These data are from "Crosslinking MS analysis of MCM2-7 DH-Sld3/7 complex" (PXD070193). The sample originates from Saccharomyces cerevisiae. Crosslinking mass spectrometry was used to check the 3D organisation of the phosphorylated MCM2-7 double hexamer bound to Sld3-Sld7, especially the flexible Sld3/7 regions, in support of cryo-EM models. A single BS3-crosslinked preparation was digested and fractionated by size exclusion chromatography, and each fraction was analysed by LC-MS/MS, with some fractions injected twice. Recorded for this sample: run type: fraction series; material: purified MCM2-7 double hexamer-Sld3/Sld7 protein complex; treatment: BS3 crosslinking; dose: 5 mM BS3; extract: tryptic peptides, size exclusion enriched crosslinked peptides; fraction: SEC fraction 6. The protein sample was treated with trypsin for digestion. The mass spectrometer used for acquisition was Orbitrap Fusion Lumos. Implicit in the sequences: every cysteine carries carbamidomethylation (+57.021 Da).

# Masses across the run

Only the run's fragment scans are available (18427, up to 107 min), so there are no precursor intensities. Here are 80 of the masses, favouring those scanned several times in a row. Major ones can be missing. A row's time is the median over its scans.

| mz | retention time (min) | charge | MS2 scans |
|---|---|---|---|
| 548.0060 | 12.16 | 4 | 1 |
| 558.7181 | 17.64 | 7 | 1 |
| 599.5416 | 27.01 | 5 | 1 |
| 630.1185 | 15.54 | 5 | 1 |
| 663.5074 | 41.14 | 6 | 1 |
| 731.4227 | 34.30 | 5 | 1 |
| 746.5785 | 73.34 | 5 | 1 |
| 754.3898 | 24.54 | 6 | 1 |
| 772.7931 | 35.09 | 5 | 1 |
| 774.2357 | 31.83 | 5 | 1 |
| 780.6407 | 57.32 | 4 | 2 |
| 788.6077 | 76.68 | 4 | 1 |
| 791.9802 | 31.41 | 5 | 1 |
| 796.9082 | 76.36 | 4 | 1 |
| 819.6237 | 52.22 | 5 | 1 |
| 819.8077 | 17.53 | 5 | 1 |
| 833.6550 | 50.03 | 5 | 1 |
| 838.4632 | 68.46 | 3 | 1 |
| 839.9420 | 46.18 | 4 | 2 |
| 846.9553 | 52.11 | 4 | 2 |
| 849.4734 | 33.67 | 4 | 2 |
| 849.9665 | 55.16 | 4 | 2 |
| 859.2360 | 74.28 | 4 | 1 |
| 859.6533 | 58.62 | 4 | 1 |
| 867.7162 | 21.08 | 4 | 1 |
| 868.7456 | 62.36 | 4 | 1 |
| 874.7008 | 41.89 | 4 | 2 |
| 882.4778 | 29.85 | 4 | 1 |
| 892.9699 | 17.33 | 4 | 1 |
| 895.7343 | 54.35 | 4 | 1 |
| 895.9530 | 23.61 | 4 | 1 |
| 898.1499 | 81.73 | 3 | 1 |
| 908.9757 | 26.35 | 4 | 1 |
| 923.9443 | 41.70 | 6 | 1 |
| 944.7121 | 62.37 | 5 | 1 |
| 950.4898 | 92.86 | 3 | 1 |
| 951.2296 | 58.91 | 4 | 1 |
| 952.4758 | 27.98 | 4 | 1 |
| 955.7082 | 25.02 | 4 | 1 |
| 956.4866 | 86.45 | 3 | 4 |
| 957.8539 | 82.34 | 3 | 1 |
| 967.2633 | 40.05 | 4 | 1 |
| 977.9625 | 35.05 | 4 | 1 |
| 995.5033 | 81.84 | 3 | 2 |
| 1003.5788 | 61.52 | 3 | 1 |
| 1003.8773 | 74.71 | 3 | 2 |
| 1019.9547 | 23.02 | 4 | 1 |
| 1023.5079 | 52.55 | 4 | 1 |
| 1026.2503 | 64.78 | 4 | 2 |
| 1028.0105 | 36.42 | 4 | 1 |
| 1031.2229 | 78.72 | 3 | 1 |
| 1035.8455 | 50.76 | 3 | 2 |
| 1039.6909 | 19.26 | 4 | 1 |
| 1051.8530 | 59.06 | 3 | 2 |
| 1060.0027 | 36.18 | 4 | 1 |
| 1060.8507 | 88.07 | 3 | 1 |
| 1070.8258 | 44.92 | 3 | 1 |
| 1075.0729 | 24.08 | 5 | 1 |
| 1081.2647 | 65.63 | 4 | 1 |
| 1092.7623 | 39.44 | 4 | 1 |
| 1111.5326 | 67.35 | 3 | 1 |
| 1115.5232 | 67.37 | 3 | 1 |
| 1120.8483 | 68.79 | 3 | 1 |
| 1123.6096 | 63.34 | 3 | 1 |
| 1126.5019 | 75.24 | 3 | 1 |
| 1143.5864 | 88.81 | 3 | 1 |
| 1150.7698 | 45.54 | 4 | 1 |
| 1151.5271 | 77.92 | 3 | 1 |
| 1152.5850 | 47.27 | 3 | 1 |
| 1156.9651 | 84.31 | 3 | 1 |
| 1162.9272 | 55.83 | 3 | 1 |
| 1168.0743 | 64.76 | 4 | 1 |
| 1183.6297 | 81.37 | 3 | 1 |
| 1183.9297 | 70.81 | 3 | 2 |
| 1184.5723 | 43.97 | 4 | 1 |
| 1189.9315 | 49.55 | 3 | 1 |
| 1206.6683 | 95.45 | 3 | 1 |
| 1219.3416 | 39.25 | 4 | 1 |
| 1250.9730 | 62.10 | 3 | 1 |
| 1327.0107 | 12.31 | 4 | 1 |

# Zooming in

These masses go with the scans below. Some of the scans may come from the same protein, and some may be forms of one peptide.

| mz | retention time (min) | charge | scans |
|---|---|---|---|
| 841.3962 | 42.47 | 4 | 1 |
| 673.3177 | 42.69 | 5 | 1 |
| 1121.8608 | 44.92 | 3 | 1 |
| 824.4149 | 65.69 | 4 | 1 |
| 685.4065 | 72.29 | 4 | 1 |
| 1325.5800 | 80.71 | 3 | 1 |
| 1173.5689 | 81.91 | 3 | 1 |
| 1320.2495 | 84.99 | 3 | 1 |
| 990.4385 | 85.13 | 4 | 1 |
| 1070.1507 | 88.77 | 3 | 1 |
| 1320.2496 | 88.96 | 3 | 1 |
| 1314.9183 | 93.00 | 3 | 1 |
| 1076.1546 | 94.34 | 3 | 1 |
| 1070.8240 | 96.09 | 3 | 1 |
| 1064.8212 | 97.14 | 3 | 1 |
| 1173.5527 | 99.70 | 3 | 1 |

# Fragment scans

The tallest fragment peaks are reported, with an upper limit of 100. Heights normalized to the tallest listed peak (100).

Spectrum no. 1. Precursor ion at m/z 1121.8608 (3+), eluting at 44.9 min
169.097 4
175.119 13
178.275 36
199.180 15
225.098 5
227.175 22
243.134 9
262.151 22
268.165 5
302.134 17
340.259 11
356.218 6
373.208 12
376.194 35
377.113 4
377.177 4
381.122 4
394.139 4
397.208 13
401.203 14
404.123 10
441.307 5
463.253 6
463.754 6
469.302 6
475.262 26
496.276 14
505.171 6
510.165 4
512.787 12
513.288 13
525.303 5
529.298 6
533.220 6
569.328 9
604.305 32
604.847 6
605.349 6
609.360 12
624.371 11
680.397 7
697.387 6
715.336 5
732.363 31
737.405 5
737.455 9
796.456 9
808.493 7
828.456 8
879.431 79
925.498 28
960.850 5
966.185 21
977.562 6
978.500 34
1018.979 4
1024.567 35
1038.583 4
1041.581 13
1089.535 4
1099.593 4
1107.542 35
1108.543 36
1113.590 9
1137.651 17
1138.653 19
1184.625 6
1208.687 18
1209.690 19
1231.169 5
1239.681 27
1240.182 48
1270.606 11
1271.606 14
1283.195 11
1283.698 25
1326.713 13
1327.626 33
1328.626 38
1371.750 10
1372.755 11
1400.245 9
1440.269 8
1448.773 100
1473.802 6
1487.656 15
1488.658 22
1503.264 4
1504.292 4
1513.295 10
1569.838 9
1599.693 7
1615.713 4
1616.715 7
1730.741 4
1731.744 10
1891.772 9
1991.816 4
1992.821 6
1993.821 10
Interpretation: VSDVKPAVEVIAYTCDQCGYEVFQEVNSR isolated at M+1
Match probability: 90%
Annotation:
169.097  b2-H2O
175.119  y1
262.151  y2
268.165  PAV internal
302.134  b3
373.208  a4
376.194  y3
377.113  TCD internal
381.122  CGY internal
397.208  PAVE internal
401.203  b4
404.123  CDQ internal
463.253  b9²⁺
463.754  b9²⁺ isotope
475.262  y4
496.276  PAVEV internal
505.171  TCDQ internal
510.165  CGYE internal
512.787  b10²⁺
513.288  b10²⁺ isotope
529.298  b5
569.328  b11²⁺
604.305  y5
604.847  b12²⁺
605.349  b12²⁺ isotope
609.360  PAVEVI internal
697.387  b7
715.336  y6-NH3
732.363  y6
796.456  b8
879.431  y7
925.498  b9
978.500  y8
1024.567  b10
1089.535  y9-H2O
1107.542  y9
1108.543  y9 isotope
1137.651  b11
1138.653  b11 isotope
1208.687  b12
1209.690  b12 isotope
1270.606  y10
1271.606  y10 isotope
1327.626  y11
1328.626  y11 isotope
1371.750  b13
1372.755  b13 isotope
1487.656  y12
1488.658  y12 isotope
1615.713  y13
1616.715  y13 isotope
1730.741  y14
1731.744  y14 isotope
1991.816  y16
1992.821  y16 isotope
1993.821  y16 2nd isotope

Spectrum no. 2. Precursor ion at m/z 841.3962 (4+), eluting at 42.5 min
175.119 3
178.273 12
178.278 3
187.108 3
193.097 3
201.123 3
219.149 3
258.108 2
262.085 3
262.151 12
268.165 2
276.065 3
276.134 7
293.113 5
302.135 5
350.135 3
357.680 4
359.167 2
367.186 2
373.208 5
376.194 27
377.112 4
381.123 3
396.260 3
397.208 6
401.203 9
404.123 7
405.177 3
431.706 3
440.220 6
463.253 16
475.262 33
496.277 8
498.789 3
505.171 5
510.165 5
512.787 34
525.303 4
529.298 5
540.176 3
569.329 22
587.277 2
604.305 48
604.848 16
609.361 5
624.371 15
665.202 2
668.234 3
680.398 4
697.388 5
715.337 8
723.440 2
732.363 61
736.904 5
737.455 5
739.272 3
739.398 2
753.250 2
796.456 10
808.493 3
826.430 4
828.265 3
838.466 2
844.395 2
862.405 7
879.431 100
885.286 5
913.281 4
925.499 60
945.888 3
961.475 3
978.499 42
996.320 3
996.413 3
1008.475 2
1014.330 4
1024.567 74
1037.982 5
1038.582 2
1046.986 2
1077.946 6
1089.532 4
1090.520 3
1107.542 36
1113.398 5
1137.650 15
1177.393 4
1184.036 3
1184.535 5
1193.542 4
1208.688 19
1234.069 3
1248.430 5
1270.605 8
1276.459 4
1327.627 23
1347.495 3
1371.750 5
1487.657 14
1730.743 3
Interpretation: VSDVKPAVEVIAYTCDQCGYEVFQEVNSR
Match probability: 99%
Annotation:
175.119  y1
187.108  b2
258.108  QE internal
262.085  TC internal
262.151  y2
268.165  PAV internal
276.065  CD internal
276.134  FQ internal
293.113  YE internal
302.135  b3
350.135  GYE internal
357.680  y6-H2O²⁺
359.167  y3-NH3
373.208  a4
376.194  y3
377.112  TCD internal
381.123  CGY internal
396.260  VKPA internal
397.208  PAVE internal
401.203  b4
404.123  CDQ internal
405.177  FQE internal
431.706  y7-NH3²⁺
440.220  y7²⁺
463.253  b9²⁺
475.262  y4
496.277  PAVEV internal
505.171  TCDQ internal
510.165  CGYE internal
512.787  b10²⁺
529.298  b5
540.176  YTCD internal
569.329  b11²⁺
587.277  y5-NH3
604.305  y5
604.848  b12²⁺
609.361  PAVEVI internal
697.388  b7
715.337  y6-NH3
732.363  y6
736.904  b14²⁺
796.456  b8
862.405  y7-NH3
879.431  y7
925.499  b9
945.888  y15²⁺
961.475  y8-NH3
978.499  y8
996.413  y16²⁺
1024.567  b10
1037.982  b19-H2O²⁺
1046.986  b19²⁺
1077.946  y17²⁺
1089.532  y9-H2O
1090.520  y9-NH3
1107.542  y9
1137.650  b11
1184.036  b21-H2O²⁺
1184.535  b21-NH3²⁺
1208.688  b12
1234.069  b22-NH3²⁺
1270.605  y10
1327.627  y11
1371.750  b13
1487.657  y12
1730.743  y14

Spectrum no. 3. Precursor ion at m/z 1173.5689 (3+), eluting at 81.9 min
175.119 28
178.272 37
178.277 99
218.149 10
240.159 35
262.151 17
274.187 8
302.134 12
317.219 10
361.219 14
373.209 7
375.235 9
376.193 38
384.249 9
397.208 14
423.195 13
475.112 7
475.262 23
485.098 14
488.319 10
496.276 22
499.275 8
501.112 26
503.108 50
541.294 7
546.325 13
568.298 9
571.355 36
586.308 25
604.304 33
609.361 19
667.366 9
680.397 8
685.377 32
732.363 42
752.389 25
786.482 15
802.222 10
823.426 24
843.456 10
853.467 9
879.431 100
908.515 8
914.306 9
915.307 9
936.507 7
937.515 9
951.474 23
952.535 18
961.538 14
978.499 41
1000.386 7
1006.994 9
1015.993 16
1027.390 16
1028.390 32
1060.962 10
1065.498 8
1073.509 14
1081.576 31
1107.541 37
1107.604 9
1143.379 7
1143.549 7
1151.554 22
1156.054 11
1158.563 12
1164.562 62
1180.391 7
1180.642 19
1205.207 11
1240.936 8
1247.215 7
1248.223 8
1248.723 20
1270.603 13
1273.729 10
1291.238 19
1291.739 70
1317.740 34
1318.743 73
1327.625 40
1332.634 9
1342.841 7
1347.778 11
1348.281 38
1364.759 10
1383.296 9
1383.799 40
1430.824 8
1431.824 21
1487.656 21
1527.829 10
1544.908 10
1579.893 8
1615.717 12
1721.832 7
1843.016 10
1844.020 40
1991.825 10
Compared with scan 2, this peptide measures about 156.13 Da heavier. The peaks in common include that scan's y5, y6, y7, y8, y9, y10, y11 and y12.
Interpretation: RVSDVKPAVEVIAYTCDQCGYEVFQEVNSR
Match probability: 90%
Annotation:
175.119  y1
262.151  y2
302.134  VSD internal
376.193  y3
397.208  PAVE internal
475.262  y4
496.276  PAVEV internal
604.304  y5
609.361  PAVEVI internal
732.363  y6
879.431  y7
978.499  y8
1107.541  y9
1270.603  y10
1327.625  y11
1487.656  y12
1615.717  y13
1991.825  y16

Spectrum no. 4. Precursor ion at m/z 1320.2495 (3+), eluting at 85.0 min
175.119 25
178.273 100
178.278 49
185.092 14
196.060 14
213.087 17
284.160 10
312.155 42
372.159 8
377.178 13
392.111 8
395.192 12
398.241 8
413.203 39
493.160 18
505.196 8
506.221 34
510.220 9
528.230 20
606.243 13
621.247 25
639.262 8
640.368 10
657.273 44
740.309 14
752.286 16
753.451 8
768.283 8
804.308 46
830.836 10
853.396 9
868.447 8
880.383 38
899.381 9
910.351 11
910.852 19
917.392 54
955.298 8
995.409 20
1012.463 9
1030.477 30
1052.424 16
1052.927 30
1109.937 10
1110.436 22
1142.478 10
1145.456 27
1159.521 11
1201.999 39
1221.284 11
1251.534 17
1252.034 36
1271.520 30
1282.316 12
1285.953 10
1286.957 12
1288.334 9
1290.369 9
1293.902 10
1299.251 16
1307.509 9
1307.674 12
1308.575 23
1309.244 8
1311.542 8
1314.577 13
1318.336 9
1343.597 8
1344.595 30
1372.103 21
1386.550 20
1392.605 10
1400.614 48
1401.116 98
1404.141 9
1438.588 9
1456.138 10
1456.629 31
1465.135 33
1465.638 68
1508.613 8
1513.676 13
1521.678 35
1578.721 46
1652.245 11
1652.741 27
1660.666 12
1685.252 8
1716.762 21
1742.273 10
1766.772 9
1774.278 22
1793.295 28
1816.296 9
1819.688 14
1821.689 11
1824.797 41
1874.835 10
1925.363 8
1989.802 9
Interpretation: DPVTDEM[Oxidation]ILEGGALVLADNGICCIDEFDKMDESDR
Match probability: 99%
Annotation:
175.119  y1
185.092  a2
213.087  b2
284.160  a3
312.155  b3
377.178  y3
392.111  DEM[Oxidation] internal
395.192  b4-H2O
413.203  b4
493.160  TDEM[Oxidation] internal
505.196  DEM[Oxidation]I internal
506.221  y4
510.220  b5-H2O
528.230  b5
621.247  y5
639.262  b6-H2O
657.273  b6
740.309  b7-CH4SO
752.286  y6
804.308  b7
853.396  b8-CH4SO
880.383  y7
899.381  b8-H2O
910.351  y14²⁺
910.852  y14²⁺ isotope
917.392  b8
995.409  y8
1012.463  b9-H2O
1030.477  b9
1052.424  y17²⁺
1052.927  y17²⁺ isotope
1109.937  y18²⁺
1110.436  y18²⁺ isotope
1142.478  y9
1145.456  y19²⁺
1159.521  b10
1201.999  y20²⁺
1251.534  y21²⁺
1252.034  y21²⁺ isotope
1271.520  y10
1314.577  p-NH3³⁺
1343.597  y23²⁺
1344.595  b13
1372.103  y24²⁺
1386.550  y11
1400.614  y25²⁺
1401.116  y25²⁺ isotope
1456.138  y26-H2O²⁺
1456.629  y26-NH3²⁺
1465.135  y26²⁺
1465.638  y26²⁺ isotope
1521.678  y27²⁺
1819.688  y14
1989.802  y16

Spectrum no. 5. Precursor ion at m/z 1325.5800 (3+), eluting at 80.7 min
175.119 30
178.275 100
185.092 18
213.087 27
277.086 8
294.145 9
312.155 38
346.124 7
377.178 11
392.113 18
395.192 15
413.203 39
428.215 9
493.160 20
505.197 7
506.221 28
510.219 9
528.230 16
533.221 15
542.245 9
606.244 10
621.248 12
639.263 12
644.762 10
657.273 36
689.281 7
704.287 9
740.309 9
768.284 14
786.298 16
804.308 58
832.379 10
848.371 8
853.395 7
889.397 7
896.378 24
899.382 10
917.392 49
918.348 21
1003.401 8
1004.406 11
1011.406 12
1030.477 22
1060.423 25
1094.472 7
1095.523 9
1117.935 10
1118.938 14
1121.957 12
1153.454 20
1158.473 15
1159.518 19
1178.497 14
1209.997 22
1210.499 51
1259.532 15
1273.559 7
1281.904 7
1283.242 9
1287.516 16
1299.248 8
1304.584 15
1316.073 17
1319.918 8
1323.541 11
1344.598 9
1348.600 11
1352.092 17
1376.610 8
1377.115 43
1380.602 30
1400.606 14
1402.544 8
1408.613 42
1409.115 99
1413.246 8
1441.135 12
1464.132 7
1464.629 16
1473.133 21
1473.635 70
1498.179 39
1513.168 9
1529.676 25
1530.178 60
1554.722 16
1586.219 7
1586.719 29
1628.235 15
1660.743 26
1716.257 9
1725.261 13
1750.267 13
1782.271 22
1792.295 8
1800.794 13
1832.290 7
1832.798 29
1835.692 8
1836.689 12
Compared with scan 4, the neutral mass is about 15.99 Da heavier. Recurring here: that scan's b8, b9, b10, b13, y1, y3, y4 and y5. Moved by the same mass: scan 4's y6 to 768.284, y7 to 896.378, y8 to 1011.406, y9 to 1158.473, y10 to 1287.516.
Interpretation: DPVTDEM[Oxidation]ILEGGALVLADNGICCIDEFDKM[Oxidation]DESDR
Match probability: 99%
Annotation:
175.119  y1
185.092  a2
213.087  b2
277.086  EM[Oxidation] internal
294.145  b3-H2O
312.155  b3
346.124  TDE internal
377.178  y3
392.113  DEM[Oxidation] internal
395.192  b4-H2O
413.203  b4
493.160  TDEM[Oxidation] internal
505.197  DEM[Oxidation]I internal
506.221  y4
510.219  b5-H2O
528.230  b5
542.245  PVTDE internal
621.248  y5
639.263  b6-H2O
657.273  b6
689.281  PVTDEM[Oxidation] internal
704.287  y6-CH4SO
740.309  b7-CH4SO
768.284  y6
786.298  b7-H2O
804.308  b7
832.379  y7-CH4SO
853.395  b8-CH4SO
889.397  a8
896.378  y7
899.382  b8-H2O
917.392  b8
918.348  y14²⁺
1003.401  y16²⁺
1011.406  y8
1030.477  b9
1060.423  y17²⁺
1094.472  y9-CH4SO
1095.523  b10-CH4SO
1117.935  y18²⁺
1153.454  y19²⁺
1158.473  y9
1159.518  b10
1209.997  y20²⁺
1210.499  y20²⁺ isotope
1259.532  y21²⁺
1273.559  b12
1287.516  y10
1316.073  y22²⁺
1319.918  p-NH3³⁺
1344.598  b13
1376.610  y25-CH4SO²⁺
1402.544  y11
1408.613  y25²⁺
1409.115  y25²⁺ isotope
1441.135  y26-CH4SO²⁺
1464.132  y26-H2O²⁺
1464.629  y26-NH3²⁺
1473.133  y26²⁺
1473.635  y26²⁺ isotope
1529.676  y27²⁺
1530.178  y27²⁺ isotope
1586.219  y28²⁺
1832.290  y32²⁺
1832.798  y32²⁺ isotope
1835.692  y14
1836.689  y14 isotope

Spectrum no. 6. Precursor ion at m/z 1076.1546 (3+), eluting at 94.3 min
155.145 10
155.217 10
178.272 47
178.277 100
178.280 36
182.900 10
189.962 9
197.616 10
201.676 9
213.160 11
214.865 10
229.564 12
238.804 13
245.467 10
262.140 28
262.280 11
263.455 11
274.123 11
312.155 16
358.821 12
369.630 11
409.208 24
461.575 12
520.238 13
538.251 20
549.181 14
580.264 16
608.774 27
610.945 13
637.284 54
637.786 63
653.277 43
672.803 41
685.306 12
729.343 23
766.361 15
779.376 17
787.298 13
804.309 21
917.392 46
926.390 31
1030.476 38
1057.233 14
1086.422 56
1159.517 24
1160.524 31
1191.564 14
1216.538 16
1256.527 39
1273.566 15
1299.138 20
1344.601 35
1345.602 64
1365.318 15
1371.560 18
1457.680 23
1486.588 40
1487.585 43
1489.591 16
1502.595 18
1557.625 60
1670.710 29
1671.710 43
Relative to scan 4, the neutral mass is about 732.28 Da lighter. The peaks in common include scan 4's b3, b7, b8, b9, b10 and b13.
Interpretation: DPVTDEM[Oxidation]ILEGGALVLADN[Deamidated]GICCIDEFDK
Match probability: 95%
Annotation:
213.160  LV internal
262.140  y2
274.123  IC internal
312.155  b3
409.208  y3
520.238  y4-H2O
538.251  y4
549.181  CCID internal
653.277  y5
766.361  y6
804.309  b7
917.392  b8
926.390  y7
1030.476  b9
1086.422  y8
1159.517  b10
1160.524  b10 isotope
1216.538  b11
1256.527  y10
1273.566  b12
1344.601  b13
1371.560  y11
1457.680  b14
1486.588  y12
1487.585  y12 isotope
1557.625  y13
1670.710  y14
1671.710  y14 isotope

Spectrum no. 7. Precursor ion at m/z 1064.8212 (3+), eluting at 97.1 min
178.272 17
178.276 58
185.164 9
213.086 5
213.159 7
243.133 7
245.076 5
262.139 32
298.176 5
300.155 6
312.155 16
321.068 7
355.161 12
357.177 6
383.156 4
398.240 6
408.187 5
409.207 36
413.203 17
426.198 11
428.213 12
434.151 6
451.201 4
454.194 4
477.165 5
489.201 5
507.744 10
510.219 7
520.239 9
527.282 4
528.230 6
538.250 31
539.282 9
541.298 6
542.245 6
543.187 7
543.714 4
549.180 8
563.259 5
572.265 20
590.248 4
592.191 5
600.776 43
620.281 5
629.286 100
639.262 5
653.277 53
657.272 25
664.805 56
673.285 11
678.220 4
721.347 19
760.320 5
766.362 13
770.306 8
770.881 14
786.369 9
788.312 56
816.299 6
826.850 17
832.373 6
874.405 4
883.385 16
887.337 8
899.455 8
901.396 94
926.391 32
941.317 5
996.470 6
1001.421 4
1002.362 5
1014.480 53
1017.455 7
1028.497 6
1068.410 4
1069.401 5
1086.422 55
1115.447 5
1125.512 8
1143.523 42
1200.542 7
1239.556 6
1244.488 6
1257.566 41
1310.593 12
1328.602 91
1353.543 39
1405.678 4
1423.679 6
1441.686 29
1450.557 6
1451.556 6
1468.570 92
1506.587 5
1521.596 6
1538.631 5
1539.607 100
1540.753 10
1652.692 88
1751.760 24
Compared with scan 6, the neutral mass is about 34.00 Da lighter. Shared peaks include that scan's b3, y2, y3, y4, y5, y6, y7 and y8.
Interpretation: DPVTDEMILEGGALVLADN[Ammonia-loss]GICCIDEFDK
Match probability: 60%
Not ruled out: PDVTDEMILEGGALVLADN[Ammonia-loss]GICCIDEFDK (15%)
Annotation (first sequence):
185.164  LV-CO internal
213.086  b2
213.159  LV internal
243.133  LE internal
245.076  DE internal
262.139  y2
298.176  PVT internal
300.155  LEG internal
312.155  b3
321.068  CC internal
357.177  LEGG internal
383.156  DN[Ammonia-loss]GI internal
409.207  y3
413.203  b4
434.151  ICC internal
477.165  TDEM internal
489.201  DEMI internal
510.219  b5-H2O
520.239  y4-H2O
528.230  b5
538.250  y4
542.245  PVTDE internal
543.714  y8²⁺
549.180  CCID internal
639.262  b6-H2O
653.277  y5
657.272  b6
673.285  PVTDEM internal
760.320  a7
766.362  y6
770.306  y13²⁺
788.312  b7
826.850  y14²⁺
883.385  b8-H2O
901.396  b8
926.391  y7
996.470  b9-H2O
1014.480  b9
1068.410  y8-H2O
1069.401  y8-NH3
1086.422  y8
1125.512  b10-H2O
1143.523  b10
1200.542  b11
1239.556  b12-H2O
1257.566  b12
1310.593  b13-H2O
1328.602  b13
1353.543  y11
1423.679  b14-H2O
1441.686  b14
1450.557  y12-H2O
1451.556  y12-NH3
1468.570  y12
1521.596  y13-H2O
1539.607  y13
1540.753  b15
1652.692  y14
1751.760  y15

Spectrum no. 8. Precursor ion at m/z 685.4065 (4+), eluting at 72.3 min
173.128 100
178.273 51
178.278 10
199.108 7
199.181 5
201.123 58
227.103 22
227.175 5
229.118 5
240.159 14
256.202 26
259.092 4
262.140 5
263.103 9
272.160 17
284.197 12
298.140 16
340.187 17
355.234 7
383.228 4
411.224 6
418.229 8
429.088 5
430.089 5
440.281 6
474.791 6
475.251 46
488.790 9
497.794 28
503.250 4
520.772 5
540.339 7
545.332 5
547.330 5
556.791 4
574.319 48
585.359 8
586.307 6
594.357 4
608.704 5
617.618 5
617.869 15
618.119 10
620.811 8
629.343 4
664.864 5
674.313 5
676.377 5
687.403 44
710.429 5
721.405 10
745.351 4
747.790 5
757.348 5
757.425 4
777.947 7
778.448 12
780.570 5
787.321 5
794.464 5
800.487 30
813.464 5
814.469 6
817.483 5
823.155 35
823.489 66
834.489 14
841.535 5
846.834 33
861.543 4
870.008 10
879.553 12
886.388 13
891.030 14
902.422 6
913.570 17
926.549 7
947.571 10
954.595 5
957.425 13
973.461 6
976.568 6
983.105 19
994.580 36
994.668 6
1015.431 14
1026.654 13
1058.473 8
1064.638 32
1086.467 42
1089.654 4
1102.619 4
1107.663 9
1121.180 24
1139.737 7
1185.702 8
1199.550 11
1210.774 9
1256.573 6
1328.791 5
Interpretation: SIAPEIYGNLDVKKALLLLLVGGVDK
Match probability: 99%
Annotation:
173.128  a2
199.108  PE-CO internal
199.181  LL-CO internal
201.123  b2
227.103  PE internal
227.175  LL internal
229.118  LD internal
262.140  y2
272.160  b3
298.140  APE internal
340.187  PEI internal
411.224  IAPE internal
418.229  y4
475.251  y5
503.250  PEIY internal
574.319  y6
617.618  y23⁴⁺
617.869  y23⁴⁺ isotope
618.119  y23⁴⁺ 2nd isotope
674.313  PEIYGN internal
687.403  y7
747.790  y21³⁺
800.487  y8
823.155  y23³⁺
823.489  y23³⁺ isotope
846.834  y24³⁺
913.570  y9
954.595  y18²⁺
983.105  y19²⁺
1026.654  y10
1064.638  y20²⁺
1121.180  y21²⁺
1139.737  y11
1185.702  y22²⁺
1210.774  y12

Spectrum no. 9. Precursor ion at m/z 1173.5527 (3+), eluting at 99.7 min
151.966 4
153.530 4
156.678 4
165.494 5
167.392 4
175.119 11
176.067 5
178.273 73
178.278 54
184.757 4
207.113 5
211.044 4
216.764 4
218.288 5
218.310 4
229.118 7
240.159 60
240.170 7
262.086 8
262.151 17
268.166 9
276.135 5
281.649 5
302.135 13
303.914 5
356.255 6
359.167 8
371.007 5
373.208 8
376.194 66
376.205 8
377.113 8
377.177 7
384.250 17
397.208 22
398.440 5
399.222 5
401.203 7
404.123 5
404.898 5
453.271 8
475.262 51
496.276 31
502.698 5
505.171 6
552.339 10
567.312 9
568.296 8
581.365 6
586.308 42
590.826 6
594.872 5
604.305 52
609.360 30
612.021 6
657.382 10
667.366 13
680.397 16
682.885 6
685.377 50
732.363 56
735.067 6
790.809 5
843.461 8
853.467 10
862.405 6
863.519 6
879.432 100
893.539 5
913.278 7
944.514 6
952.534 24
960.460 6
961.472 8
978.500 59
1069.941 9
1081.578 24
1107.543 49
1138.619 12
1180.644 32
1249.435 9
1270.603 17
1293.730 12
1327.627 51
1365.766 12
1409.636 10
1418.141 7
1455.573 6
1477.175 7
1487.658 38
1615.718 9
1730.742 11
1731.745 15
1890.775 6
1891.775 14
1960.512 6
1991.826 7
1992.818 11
Same precursor as scan 3, but 18 min later. The peaks in common include that scan's y7, y8, y9, y10, y11, y12, y13 and y16.
Interpretation: RVSDVKPAVEVIAYTCDQCGYEVFQEVNSR
Match probability: 90%
Annotation:
175.119  y1
229.118  VE internal
262.086  TC internal
262.151  y2
268.166  PAV internal
276.135  FQ internal
302.135  VSD internal
359.167  y3-NH3
376.194  y3
377.113  TCD internal
397.208  PAVE internal
399.222  AVEV internal
401.203  VSDV internal
404.123  CDQ internal
475.262  y4
496.276  PAVEV internal
505.171  TCDQ internal
604.305  y5
609.360  PAVEVI internal
732.363  y6
862.405  y7-NH3
879.432  y7
961.472  y8-NH3
978.500  y8
1107.543  y9
1270.603  y10
1327.627  y11
1487.658  y12
1615.718  y13
1730.742  y14
1731.745  y14 isotope
1890.775  y15
1991.826  y16
1992.818  y16 isotope

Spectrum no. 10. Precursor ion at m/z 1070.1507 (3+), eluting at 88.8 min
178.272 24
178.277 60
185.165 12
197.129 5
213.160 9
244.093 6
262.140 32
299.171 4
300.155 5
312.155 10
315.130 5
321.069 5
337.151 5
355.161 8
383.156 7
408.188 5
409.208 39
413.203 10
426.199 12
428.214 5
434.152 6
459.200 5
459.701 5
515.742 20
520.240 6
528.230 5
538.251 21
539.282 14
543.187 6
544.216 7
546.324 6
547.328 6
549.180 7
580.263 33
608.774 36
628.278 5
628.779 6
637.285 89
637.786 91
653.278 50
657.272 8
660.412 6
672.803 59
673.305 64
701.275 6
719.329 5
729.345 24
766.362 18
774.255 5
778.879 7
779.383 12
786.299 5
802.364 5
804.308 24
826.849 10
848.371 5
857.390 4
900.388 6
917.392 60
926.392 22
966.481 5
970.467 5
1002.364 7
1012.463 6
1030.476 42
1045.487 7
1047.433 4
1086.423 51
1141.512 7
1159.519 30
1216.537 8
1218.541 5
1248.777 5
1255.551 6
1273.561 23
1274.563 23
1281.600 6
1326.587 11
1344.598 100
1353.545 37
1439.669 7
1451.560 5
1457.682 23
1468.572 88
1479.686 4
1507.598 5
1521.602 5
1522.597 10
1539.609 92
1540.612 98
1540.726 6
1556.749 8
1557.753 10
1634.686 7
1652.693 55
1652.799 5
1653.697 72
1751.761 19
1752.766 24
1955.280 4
Against scan 6, this peptide measures about 18.01 Da lighter. Recurring here: that scan's b14, y2, y3, y4, y5, y6, y7 and y8. Moved by the same mass: that scan's y11 to 1353.545, y12 to 1468.572, y13 to 1539.609, y14 to 1652.693.
Interpretation: DPVTDEM[Oxidation]ILEGGALVLADN[Ammonia-loss]GICCIDEFDK
Match probability: 60%
Not ruled out: PDVTDEM[Oxidation]ILEGGALVLADN[Ammonia-loss]GICCIDEFDK (10%)
Annotation (first sequence):
185.165  LV-CO internal
197.129  PV internal
213.160  LV internal
244.093  EGG internal
262.140  y2
299.171  GGAL internal
300.155  LEG internal
312.155  b3
315.130  EGGA internal
321.069  CC internal
383.156  DN[Ammonia-loss]GI internal
409.208  y3
413.203  b4
434.152  ICC internal
520.240  y4-H2O
528.230  b5
538.251  y4
549.180  CCID internal
653.278  y5
657.272  b6
766.362  y6
786.299  b7-H2O
804.308  b7
826.849  y14²⁺
917.392  b8
926.392  y7
966.481  b9-CH4SO
1012.463  b9-H2O
1030.476  b9
1086.423  y8
1141.512  b10-H2O
1159.519  b10
1216.537  b11
1255.551  b12-H2O
1273.561  b12
1274.563  b12 isotope
1326.587  b13-H2O
1344.598  b13
1353.545  y11
1439.669  b14-H2O
1457.682  b14
1468.572  y12
1521.602  y13-H2O
1539.609  y13
1540.612  y13 isotope
1556.749  b15
1557.753  b15 isotope
1634.686  y14-H2O
1652.693  y14
1653.697  y14 isotope
1751.761  y15
1752.766  y15 isotope

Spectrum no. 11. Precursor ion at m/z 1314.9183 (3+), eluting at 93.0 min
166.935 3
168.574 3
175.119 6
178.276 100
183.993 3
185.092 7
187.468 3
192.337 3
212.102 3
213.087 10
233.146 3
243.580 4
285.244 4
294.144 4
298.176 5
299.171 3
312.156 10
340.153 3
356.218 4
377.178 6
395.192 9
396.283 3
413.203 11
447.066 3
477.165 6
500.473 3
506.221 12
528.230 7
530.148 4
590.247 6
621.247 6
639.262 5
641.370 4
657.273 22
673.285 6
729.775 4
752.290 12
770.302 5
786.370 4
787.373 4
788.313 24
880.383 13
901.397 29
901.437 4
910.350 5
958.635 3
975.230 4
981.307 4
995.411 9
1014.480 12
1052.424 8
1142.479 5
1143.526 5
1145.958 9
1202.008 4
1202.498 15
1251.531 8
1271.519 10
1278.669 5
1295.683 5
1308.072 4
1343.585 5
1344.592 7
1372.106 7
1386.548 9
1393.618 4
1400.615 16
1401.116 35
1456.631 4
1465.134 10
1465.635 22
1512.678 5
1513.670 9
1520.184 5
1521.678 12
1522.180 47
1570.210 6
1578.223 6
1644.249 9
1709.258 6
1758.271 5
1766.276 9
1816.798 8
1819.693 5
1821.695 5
Relative to scan 4, the neutral mass is about 15.99 Da lighter. Recurring here: that scan's y17²⁺, y20²⁺, y21²⁺, y23²⁺, y24²⁺, y25²⁺, y26²⁺ and y27²⁺. Shifted by that mass: that scan's b7 to 788.313, b8 to 901.397, b9 to 1014.480, b10 to 1143.526.
Interpretation: DPVTDEMILEGGALVLADNGICCIDEFDKMDESDR
Match probability: 99%
Annotation:
175.119  y1
185.092  a2
213.087  b2
294.144  b3-H2O
298.176  PVT internal
299.171  GGAL internal
312.156  b3
356.218  ILE internal
377.178  y3
395.192  b4-H2O
413.203  b4
477.165  TDEM internal
506.221  y4
528.230  b5
621.247  y5
639.262  b6-H2O
657.273  b6
673.285  PVTDEM internal
752.290  y6
770.302  b7-H2O
788.313  b7
880.383  y7
901.397  b8
910.350  y14²⁺
995.411  y8
1014.480  b9
1052.424  y17²⁺
1142.479  y9
1143.526  b10
1202.008  y20²⁺
1251.531  y21²⁺
1271.519  y10
1308.072  y22²⁺
1343.585  y23²⁺
1372.106  y24²⁺
1386.548  y11
1400.615  y25²⁺
1401.116  y25²⁺ isotope
1456.631  y26-NH3²⁺
1465.134  y26²⁺
1465.635  y26²⁺ isotope
1512.678  y27-H2O²⁺
1521.678  y27²⁺
1578.223  y28²⁺
1819.693  y14

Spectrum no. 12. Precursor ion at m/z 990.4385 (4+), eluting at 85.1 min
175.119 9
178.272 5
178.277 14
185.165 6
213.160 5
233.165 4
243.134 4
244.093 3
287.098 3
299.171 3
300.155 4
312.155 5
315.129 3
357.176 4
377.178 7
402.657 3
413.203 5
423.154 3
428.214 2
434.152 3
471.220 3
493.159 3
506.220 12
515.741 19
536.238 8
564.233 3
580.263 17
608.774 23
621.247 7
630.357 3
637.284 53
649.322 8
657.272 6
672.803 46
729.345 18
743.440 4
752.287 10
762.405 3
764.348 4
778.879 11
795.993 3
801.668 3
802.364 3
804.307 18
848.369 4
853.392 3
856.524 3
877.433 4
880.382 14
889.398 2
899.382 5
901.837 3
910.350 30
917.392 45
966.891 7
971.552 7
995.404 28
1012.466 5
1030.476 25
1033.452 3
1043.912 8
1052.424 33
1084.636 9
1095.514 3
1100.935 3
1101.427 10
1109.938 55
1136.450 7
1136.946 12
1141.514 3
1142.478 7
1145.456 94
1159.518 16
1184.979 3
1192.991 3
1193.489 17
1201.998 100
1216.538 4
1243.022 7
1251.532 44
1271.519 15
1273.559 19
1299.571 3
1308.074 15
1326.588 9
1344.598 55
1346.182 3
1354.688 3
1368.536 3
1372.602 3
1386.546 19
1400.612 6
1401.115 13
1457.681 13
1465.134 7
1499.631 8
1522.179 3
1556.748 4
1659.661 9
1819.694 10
Interpretation: PDVTDEM[Oxidation]ILEGGALVLADNGICCIDEFDKMDESDR
Match probability: 75%
Annotation:
175.119  y1
185.165  LV-CO internal
213.160  LV internal
243.134  LE internal
244.093  EGG internal
287.098  DNG internal
299.171  GGAL internal
300.155  LEG internal
312.155  b3
315.129  EGGA internal
357.176  LEGG internal
377.178  y3
413.203  b4
434.152  ICC internal
493.159  TDEM[Oxidation] internal
506.220  y4
621.247  y5
657.272  b6
752.287  y6
801.668  y20³⁺
804.307  b7
853.392  b8-CH4SO
880.382  y7
889.398  a8
899.382  b8-H2O
901.837  y14-NH3²⁺
910.350  y14²⁺
917.392  b8
966.891  y15²⁺
995.404  y8
1012.466  b9-H2O
1030.476  b9
1043.912  y17-NH3²⁺
1052.424  y17²⁺
1095.514  b10-CH4SO
1100.935  y18-H2O²⁺
1101.427  y18-NH3²⁺
1109.938  y18²⁺
1136.450  y19-H2O²⁺
1136.946  y19-NH3²⁺
1141.514  b10-H2O
1142.478  y9
1145.456  y19²⁺
1159.518  b10
1192.991  y20-H2O²⁺
1193.489  y20-NH3²⁺
1201.998  y20²⁺
1216.538  b11
1243.022  y21-NH3²⁺
1251.532  y21²⁺
1271.519  y10
1273.559  b12
1299.571  y22-NH3²⁺
1308.074  y22²⁺
1326.588  b13-H2O
1344.598  b13
1368.536  y11-H2O
1386.546  y11
1400.612  y25²⁺
1401.115  y25²⁺ isotope
1457.681  b14
1465.134  y26²⁺
1499.631  y12
1556.748  b15
1659.661  y13
1819.694  y14

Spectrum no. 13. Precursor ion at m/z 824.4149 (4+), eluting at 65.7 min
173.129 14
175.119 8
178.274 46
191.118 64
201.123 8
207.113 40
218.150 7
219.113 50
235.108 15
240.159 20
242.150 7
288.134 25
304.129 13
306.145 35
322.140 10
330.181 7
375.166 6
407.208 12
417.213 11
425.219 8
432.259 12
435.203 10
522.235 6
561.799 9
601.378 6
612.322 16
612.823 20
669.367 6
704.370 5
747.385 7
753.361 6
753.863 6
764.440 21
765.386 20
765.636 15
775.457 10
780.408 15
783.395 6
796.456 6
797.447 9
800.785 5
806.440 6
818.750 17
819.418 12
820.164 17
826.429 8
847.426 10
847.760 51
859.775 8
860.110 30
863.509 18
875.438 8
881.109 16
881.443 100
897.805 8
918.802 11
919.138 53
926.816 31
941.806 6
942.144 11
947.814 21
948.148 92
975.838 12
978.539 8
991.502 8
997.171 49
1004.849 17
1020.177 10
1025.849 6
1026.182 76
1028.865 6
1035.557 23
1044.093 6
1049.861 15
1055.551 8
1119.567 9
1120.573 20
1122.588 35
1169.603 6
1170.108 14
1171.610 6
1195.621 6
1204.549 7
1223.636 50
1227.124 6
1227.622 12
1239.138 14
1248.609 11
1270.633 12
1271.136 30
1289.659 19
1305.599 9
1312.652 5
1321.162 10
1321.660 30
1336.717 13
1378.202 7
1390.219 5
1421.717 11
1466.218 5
Interpretation: FASFSLTSDVEERVM[Oxidation]ELITSGDVYNRLAK isolated at M+1
Match probability: 99%
Annotation:
191.118  a2
201.123  y2-NH3
218.150  y2
219.113  b2
288.134  b3-H2O
304.129  SFS-H2O internal
306.145  b3
322.140  SFS internal
432.259  y7²⁺
435.203  b4-H2O
522.235  b5-H2O
561.799  y10²⁺
601.378  y5
612.322  y11²⁺
612.823  y11²⁺ isotope
764.440  y6
847.426  y22³⁺
847.760  y22³⁺ isotope
863.509  y7
881.109  y23³⁺
881.443  y23³⁺ isotope
918.802  y24³⁺
919.138  y24³⁺ isotope
947.814  y25³⁺
948.148  y25³⁺ isotope
978.539  y8
1025.849  y27³⁺
1026.182  y27³⁺ isotope
1035.557  y9
1055.551  y18²⁺
1122.588  y10
1169.603  y20²⁺
1170.108  y20²⁺ isotope
1223.636  y11
1227.124  y21²⁺
1227.622  y21²⁺ isotope
1270.633  y22²⁺
1271.136  y22²⁺ isotope
1312.652  y23-NH3²⁺
1321.162  y23²⁺
1321.660  y23²⁺ isotope
1336.717  y12

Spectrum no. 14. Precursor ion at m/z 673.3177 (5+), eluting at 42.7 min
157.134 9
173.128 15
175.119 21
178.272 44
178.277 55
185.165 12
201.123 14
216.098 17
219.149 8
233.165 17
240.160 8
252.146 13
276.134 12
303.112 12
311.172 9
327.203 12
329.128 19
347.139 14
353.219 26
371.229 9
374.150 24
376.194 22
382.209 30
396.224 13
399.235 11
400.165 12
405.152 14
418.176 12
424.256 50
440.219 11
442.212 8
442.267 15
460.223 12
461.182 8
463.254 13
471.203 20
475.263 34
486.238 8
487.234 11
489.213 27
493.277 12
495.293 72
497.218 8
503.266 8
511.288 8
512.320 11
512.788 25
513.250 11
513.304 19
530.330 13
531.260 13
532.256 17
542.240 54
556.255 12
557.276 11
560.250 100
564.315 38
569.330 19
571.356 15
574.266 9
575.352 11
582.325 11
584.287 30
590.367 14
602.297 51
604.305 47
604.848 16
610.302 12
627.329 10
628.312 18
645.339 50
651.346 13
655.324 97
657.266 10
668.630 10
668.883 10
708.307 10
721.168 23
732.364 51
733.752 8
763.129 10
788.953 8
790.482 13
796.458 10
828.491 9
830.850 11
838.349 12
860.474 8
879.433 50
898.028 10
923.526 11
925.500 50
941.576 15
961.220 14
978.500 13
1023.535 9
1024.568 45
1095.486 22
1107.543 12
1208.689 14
The same neutral mass as scan 2, at another charge and at about the same time. Shared peaks include that scan's y3, y4, y5, y6, y7, y7²⁺, y8 and y9.
Interpretation: VSDVKPAVEVIAYTCDQCGYEVFQEVNSR
Match probability: 90%
Annotation:
175.119  y1
376.194  y3
440.219  y7²⁺
463.254  b9²⁺
475.263  y4
511.288  b5-H2O
512.788  b10²⁺
569.330  b11²⁺
604.305  y5
604.848  b12²⁺
732.364  y6
796.458  b8
879.433  y7
925.500  b9
978.500  y8
1024.568  b10
1107.543  y9
1208.689  b12

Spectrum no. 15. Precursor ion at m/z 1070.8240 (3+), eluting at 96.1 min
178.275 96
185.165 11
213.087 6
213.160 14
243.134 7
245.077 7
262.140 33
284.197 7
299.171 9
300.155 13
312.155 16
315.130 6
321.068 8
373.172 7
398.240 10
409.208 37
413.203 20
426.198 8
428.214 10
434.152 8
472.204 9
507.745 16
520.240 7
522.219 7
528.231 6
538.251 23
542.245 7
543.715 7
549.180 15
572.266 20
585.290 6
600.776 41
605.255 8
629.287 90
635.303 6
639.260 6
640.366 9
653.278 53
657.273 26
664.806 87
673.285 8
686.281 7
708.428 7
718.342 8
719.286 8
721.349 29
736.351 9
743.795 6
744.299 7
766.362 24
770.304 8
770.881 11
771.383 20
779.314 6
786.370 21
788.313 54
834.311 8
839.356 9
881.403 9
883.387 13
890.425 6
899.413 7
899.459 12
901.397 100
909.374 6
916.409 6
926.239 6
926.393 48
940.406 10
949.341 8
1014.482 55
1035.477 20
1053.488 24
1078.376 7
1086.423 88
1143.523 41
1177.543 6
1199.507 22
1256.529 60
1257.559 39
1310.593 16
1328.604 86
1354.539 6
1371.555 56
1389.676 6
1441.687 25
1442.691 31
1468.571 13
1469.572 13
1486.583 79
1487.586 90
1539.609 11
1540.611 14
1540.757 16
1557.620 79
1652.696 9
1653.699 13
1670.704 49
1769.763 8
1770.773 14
Relative to scan 6, the neutral mass is about 15.99 Da lighter. Shared peaks include scan 6's y6, y7, y8, y10, y11, y12, y13 and y14. Shifted by that mass: that scan's b7 to 788.313, b8 to 901.397, b9 to 1014.482, b10 to 1143.523, b12 to 1257.559.
Interpretation: DPVTDEMILEGGALVLADN[Deamidated]GICCIDEFDK
Match probability: 95%
Annotation:
185.165  LV-CO internal
213.087  b2
213.160  LV internal
243.134  LE internal
245.077  DE internal
262.140  y2
284.197  ALV internal
299.171  GGAL internal
300.155  LEG internal
312.155  b3
315.130  EGGA internal
321.068  CC internal
409.208  y3
413.203  b4
434.152  ICC internal
520.240  y4-H2O
528.231  b5
538.251  y4
542.245  PVTDE internal
543.715  y8²⁺
549.180  CCID internal
639.260  b6-H2O
653.278  y5
657.273  b6
673.285  PVTDEM internal
686.281  y11²⁺
743.795  y12²⁺
744.299  y12²⁺ isotope
766.362  y6
770.304  b7-H2O
779.314  y13²⁺
788.313  b7
883.387  b8-H2O
901.397  b8
909.374  y7-NH3
926.393  y7
1014.482  b9
1086.423  y8
1143.523  b10
1199.507  y9
1256.529  y10
1257.559  b12
1310.593  b13-H2O
1328.604  b13
1354.539  y11-NH3
1371.555  y11
1441.687  b14
1442.691  b14 isotope
1468.571  y12-H2O
1469.572  y12-H2O isotope
1486.583  y12
1487.586  y12 isotope
1539.609  y13-H2O
1540.611  y13-H2O isotope
1540.757  b15
1557.620  y13
1652.696  y14-H2O
1653.699  y14-H2O isotope
1670.704  y14
1769.763  y15
1770.773  y15 isotope

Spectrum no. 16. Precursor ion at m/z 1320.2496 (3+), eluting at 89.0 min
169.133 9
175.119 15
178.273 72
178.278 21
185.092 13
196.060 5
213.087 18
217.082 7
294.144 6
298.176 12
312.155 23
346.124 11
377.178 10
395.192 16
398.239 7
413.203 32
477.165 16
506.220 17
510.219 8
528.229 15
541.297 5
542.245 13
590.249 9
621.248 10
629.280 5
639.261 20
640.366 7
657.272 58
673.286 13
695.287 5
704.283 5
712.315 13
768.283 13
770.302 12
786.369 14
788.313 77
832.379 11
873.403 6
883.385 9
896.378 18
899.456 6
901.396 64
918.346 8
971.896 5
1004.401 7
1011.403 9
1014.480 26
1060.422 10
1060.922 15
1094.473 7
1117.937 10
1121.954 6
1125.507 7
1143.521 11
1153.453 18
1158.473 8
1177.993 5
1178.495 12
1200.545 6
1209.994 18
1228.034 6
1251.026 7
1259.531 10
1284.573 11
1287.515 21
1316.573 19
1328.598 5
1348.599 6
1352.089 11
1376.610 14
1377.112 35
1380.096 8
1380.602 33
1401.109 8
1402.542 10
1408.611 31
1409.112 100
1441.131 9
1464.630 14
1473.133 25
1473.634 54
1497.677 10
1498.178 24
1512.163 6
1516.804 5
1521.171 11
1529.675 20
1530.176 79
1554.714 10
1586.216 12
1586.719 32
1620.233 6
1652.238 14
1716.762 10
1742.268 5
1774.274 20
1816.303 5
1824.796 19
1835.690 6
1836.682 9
The same precursor as scan 4, but 4 min later. A modification may sit on another residue here, which would move the fragments between the two sites. The peaks in common include that scan's b3, b4, b5, b6, y1, y3, y4 and y5.
Interpretation: DPVTDEMILEGGALVLADNGICCIDEFDKM[Oxidation]DESDR
Match probability: 99%
Annotation:
175.119  y1
185.092  a2
213.087  b2
217.082  TD internal
294.144  b3-H2O
298.176  PVT internal
312.155  b3
346.124  TDE internal
377.178  y3
395.192  b4-H2O
413.203  b4
477.165  TDEM internal
506.220  y4
510.219  b5-H2O
528.229  b5
542.245  PVTDE internal
621.248  y5
629.280  a6
639.261  b6-H2O
657.272  b6
673.286  PVTDEM internal
704.283  y6-CH4SO
768.283  y6
770.302  b7-H2O
788.313  b7
832.379  y7-CH4SO
873.403  a8
883.385  b8-H2O
896.378  y7
901.396  b8
918.346  y14²⁺
1011.403  y8
1014.480  b9
1060.422  y17²⁺
1060.922  y17²⁺ isotope
1094.473  y9-CH4SO
1117.937  y18²⁺
1125.507  b10-H2O
1143.521  b10
1153.453  y19²⁺
1158.473  y9
1177.993  y20-CH4SO²⁺
1178.495  y20-CH4SO²⁺ isotope
1200.545  b11
1209.994  y20²⁺
1251.026  y21-NH3²⁺
1259.531  y21²⁺
1287.515  y10
1328.598  b13
1376.610  y25-CH4SO²⁺
1377.112  y25-CH4SO²⁺ isotope
1380.096  y24²⁺
1402.542  y11
1408.611  y25²⁺
1409.112  y25²⁺ isotope
1441.131  y26-CH4SO²⁺
1464.630  y26-NH3²⁺
1473.133  y26²⁺
1473.634  y26²⁺ isotope
1497.677  y27-CH4SO²⁺
1498.178  y27-CH4SO²⁺ isotope
1521.171  y27-NH3²⁺
1529.675  y27²⁺
1586.216  y28²⁺
1586.719  y28²⁺ isotope
1835.690  y14
1836.682  y14 isotope

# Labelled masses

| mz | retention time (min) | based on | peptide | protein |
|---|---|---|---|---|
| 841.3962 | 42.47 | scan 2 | VSDVKPAVEVIAYTCDQCGYEVFQEVNSR | MCM7 |
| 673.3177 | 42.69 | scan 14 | VSDVKPAVEVIAYTCDQCGYEVFQEVNSR | MCM7 |
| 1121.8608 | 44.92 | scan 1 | VSDVKPAVEVIAYTCDQCGYEVFQEVNSR isolated at M+1 | MCM7 |
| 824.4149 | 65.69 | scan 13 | FASFSLTSDVEERVM[Oxidation]ELITSGDVYNRLAK isolated at M+1 | MCM7 |
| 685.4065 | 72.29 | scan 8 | SIAPEIYGNLDVKKALLLLLVGGVDK | MCM7 |
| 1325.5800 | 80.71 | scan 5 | DPVTDEM[Oxidation]ILEGGALVLADNGICCIDEFDKM[Oxidation]DESDR | MCM7 |
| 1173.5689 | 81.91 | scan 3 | RVSDVKPAVEVIAYTCDQCGYEVFQEVNSR | MCM7 |
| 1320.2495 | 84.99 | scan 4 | DPVTDEM[Oxidation]ILEGGALVLADNGICCIDEFDKMDESDR | MCM7 |
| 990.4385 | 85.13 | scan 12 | PDVTDEM[Oxidation]ILEGGALVLADNGICCIDEFDKMDESDR (uncertain) | - |
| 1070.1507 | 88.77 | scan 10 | DPVTDEM[Oxidation]ILEGGALVLADN[Ammonia-loss]GICCIDEFDK (uncertain) | MCM7, if the peptide is right |
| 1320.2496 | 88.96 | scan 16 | DPVTDEMILEGGALVLADNGICCIDEFDKM[Oxidation]DESDR | MCM7 |
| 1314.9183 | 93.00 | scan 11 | DPVTDEMILEGGALVLADNGICCIDEFDKMDESDR | MCM7 |
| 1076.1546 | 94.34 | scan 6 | DPVTDEM[Oxidation]ILEGGALVLADN[Deamidated]GICCIDEFDK | MCM7 |
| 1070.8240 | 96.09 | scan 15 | DPVTDEMILEGGALVLADN[Deamidated]GICCIDEFDK | MCM7 |
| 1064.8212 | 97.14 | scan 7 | DPVTDEMILEGGALVLADN[Ammonia-loss]GICCIDEFDK (uncertain) | MCM7, if the peptide is right |
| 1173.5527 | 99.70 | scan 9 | RVSDVKPAVEVIAYTCDQCGYEVFQEVNSR | MCM7 |

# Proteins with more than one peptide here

- Scans 1, 2, 3, 4, 5, 6, 8, 9, 11, 13, 14, 15 and 16: 6 peptides of DNA replication licensing factor MCM7 (MCM7, P38132). These scans cover residues 247-276, 388-442 and 500-534 of its 845 residues. Scans 7 and 10 may belong here too.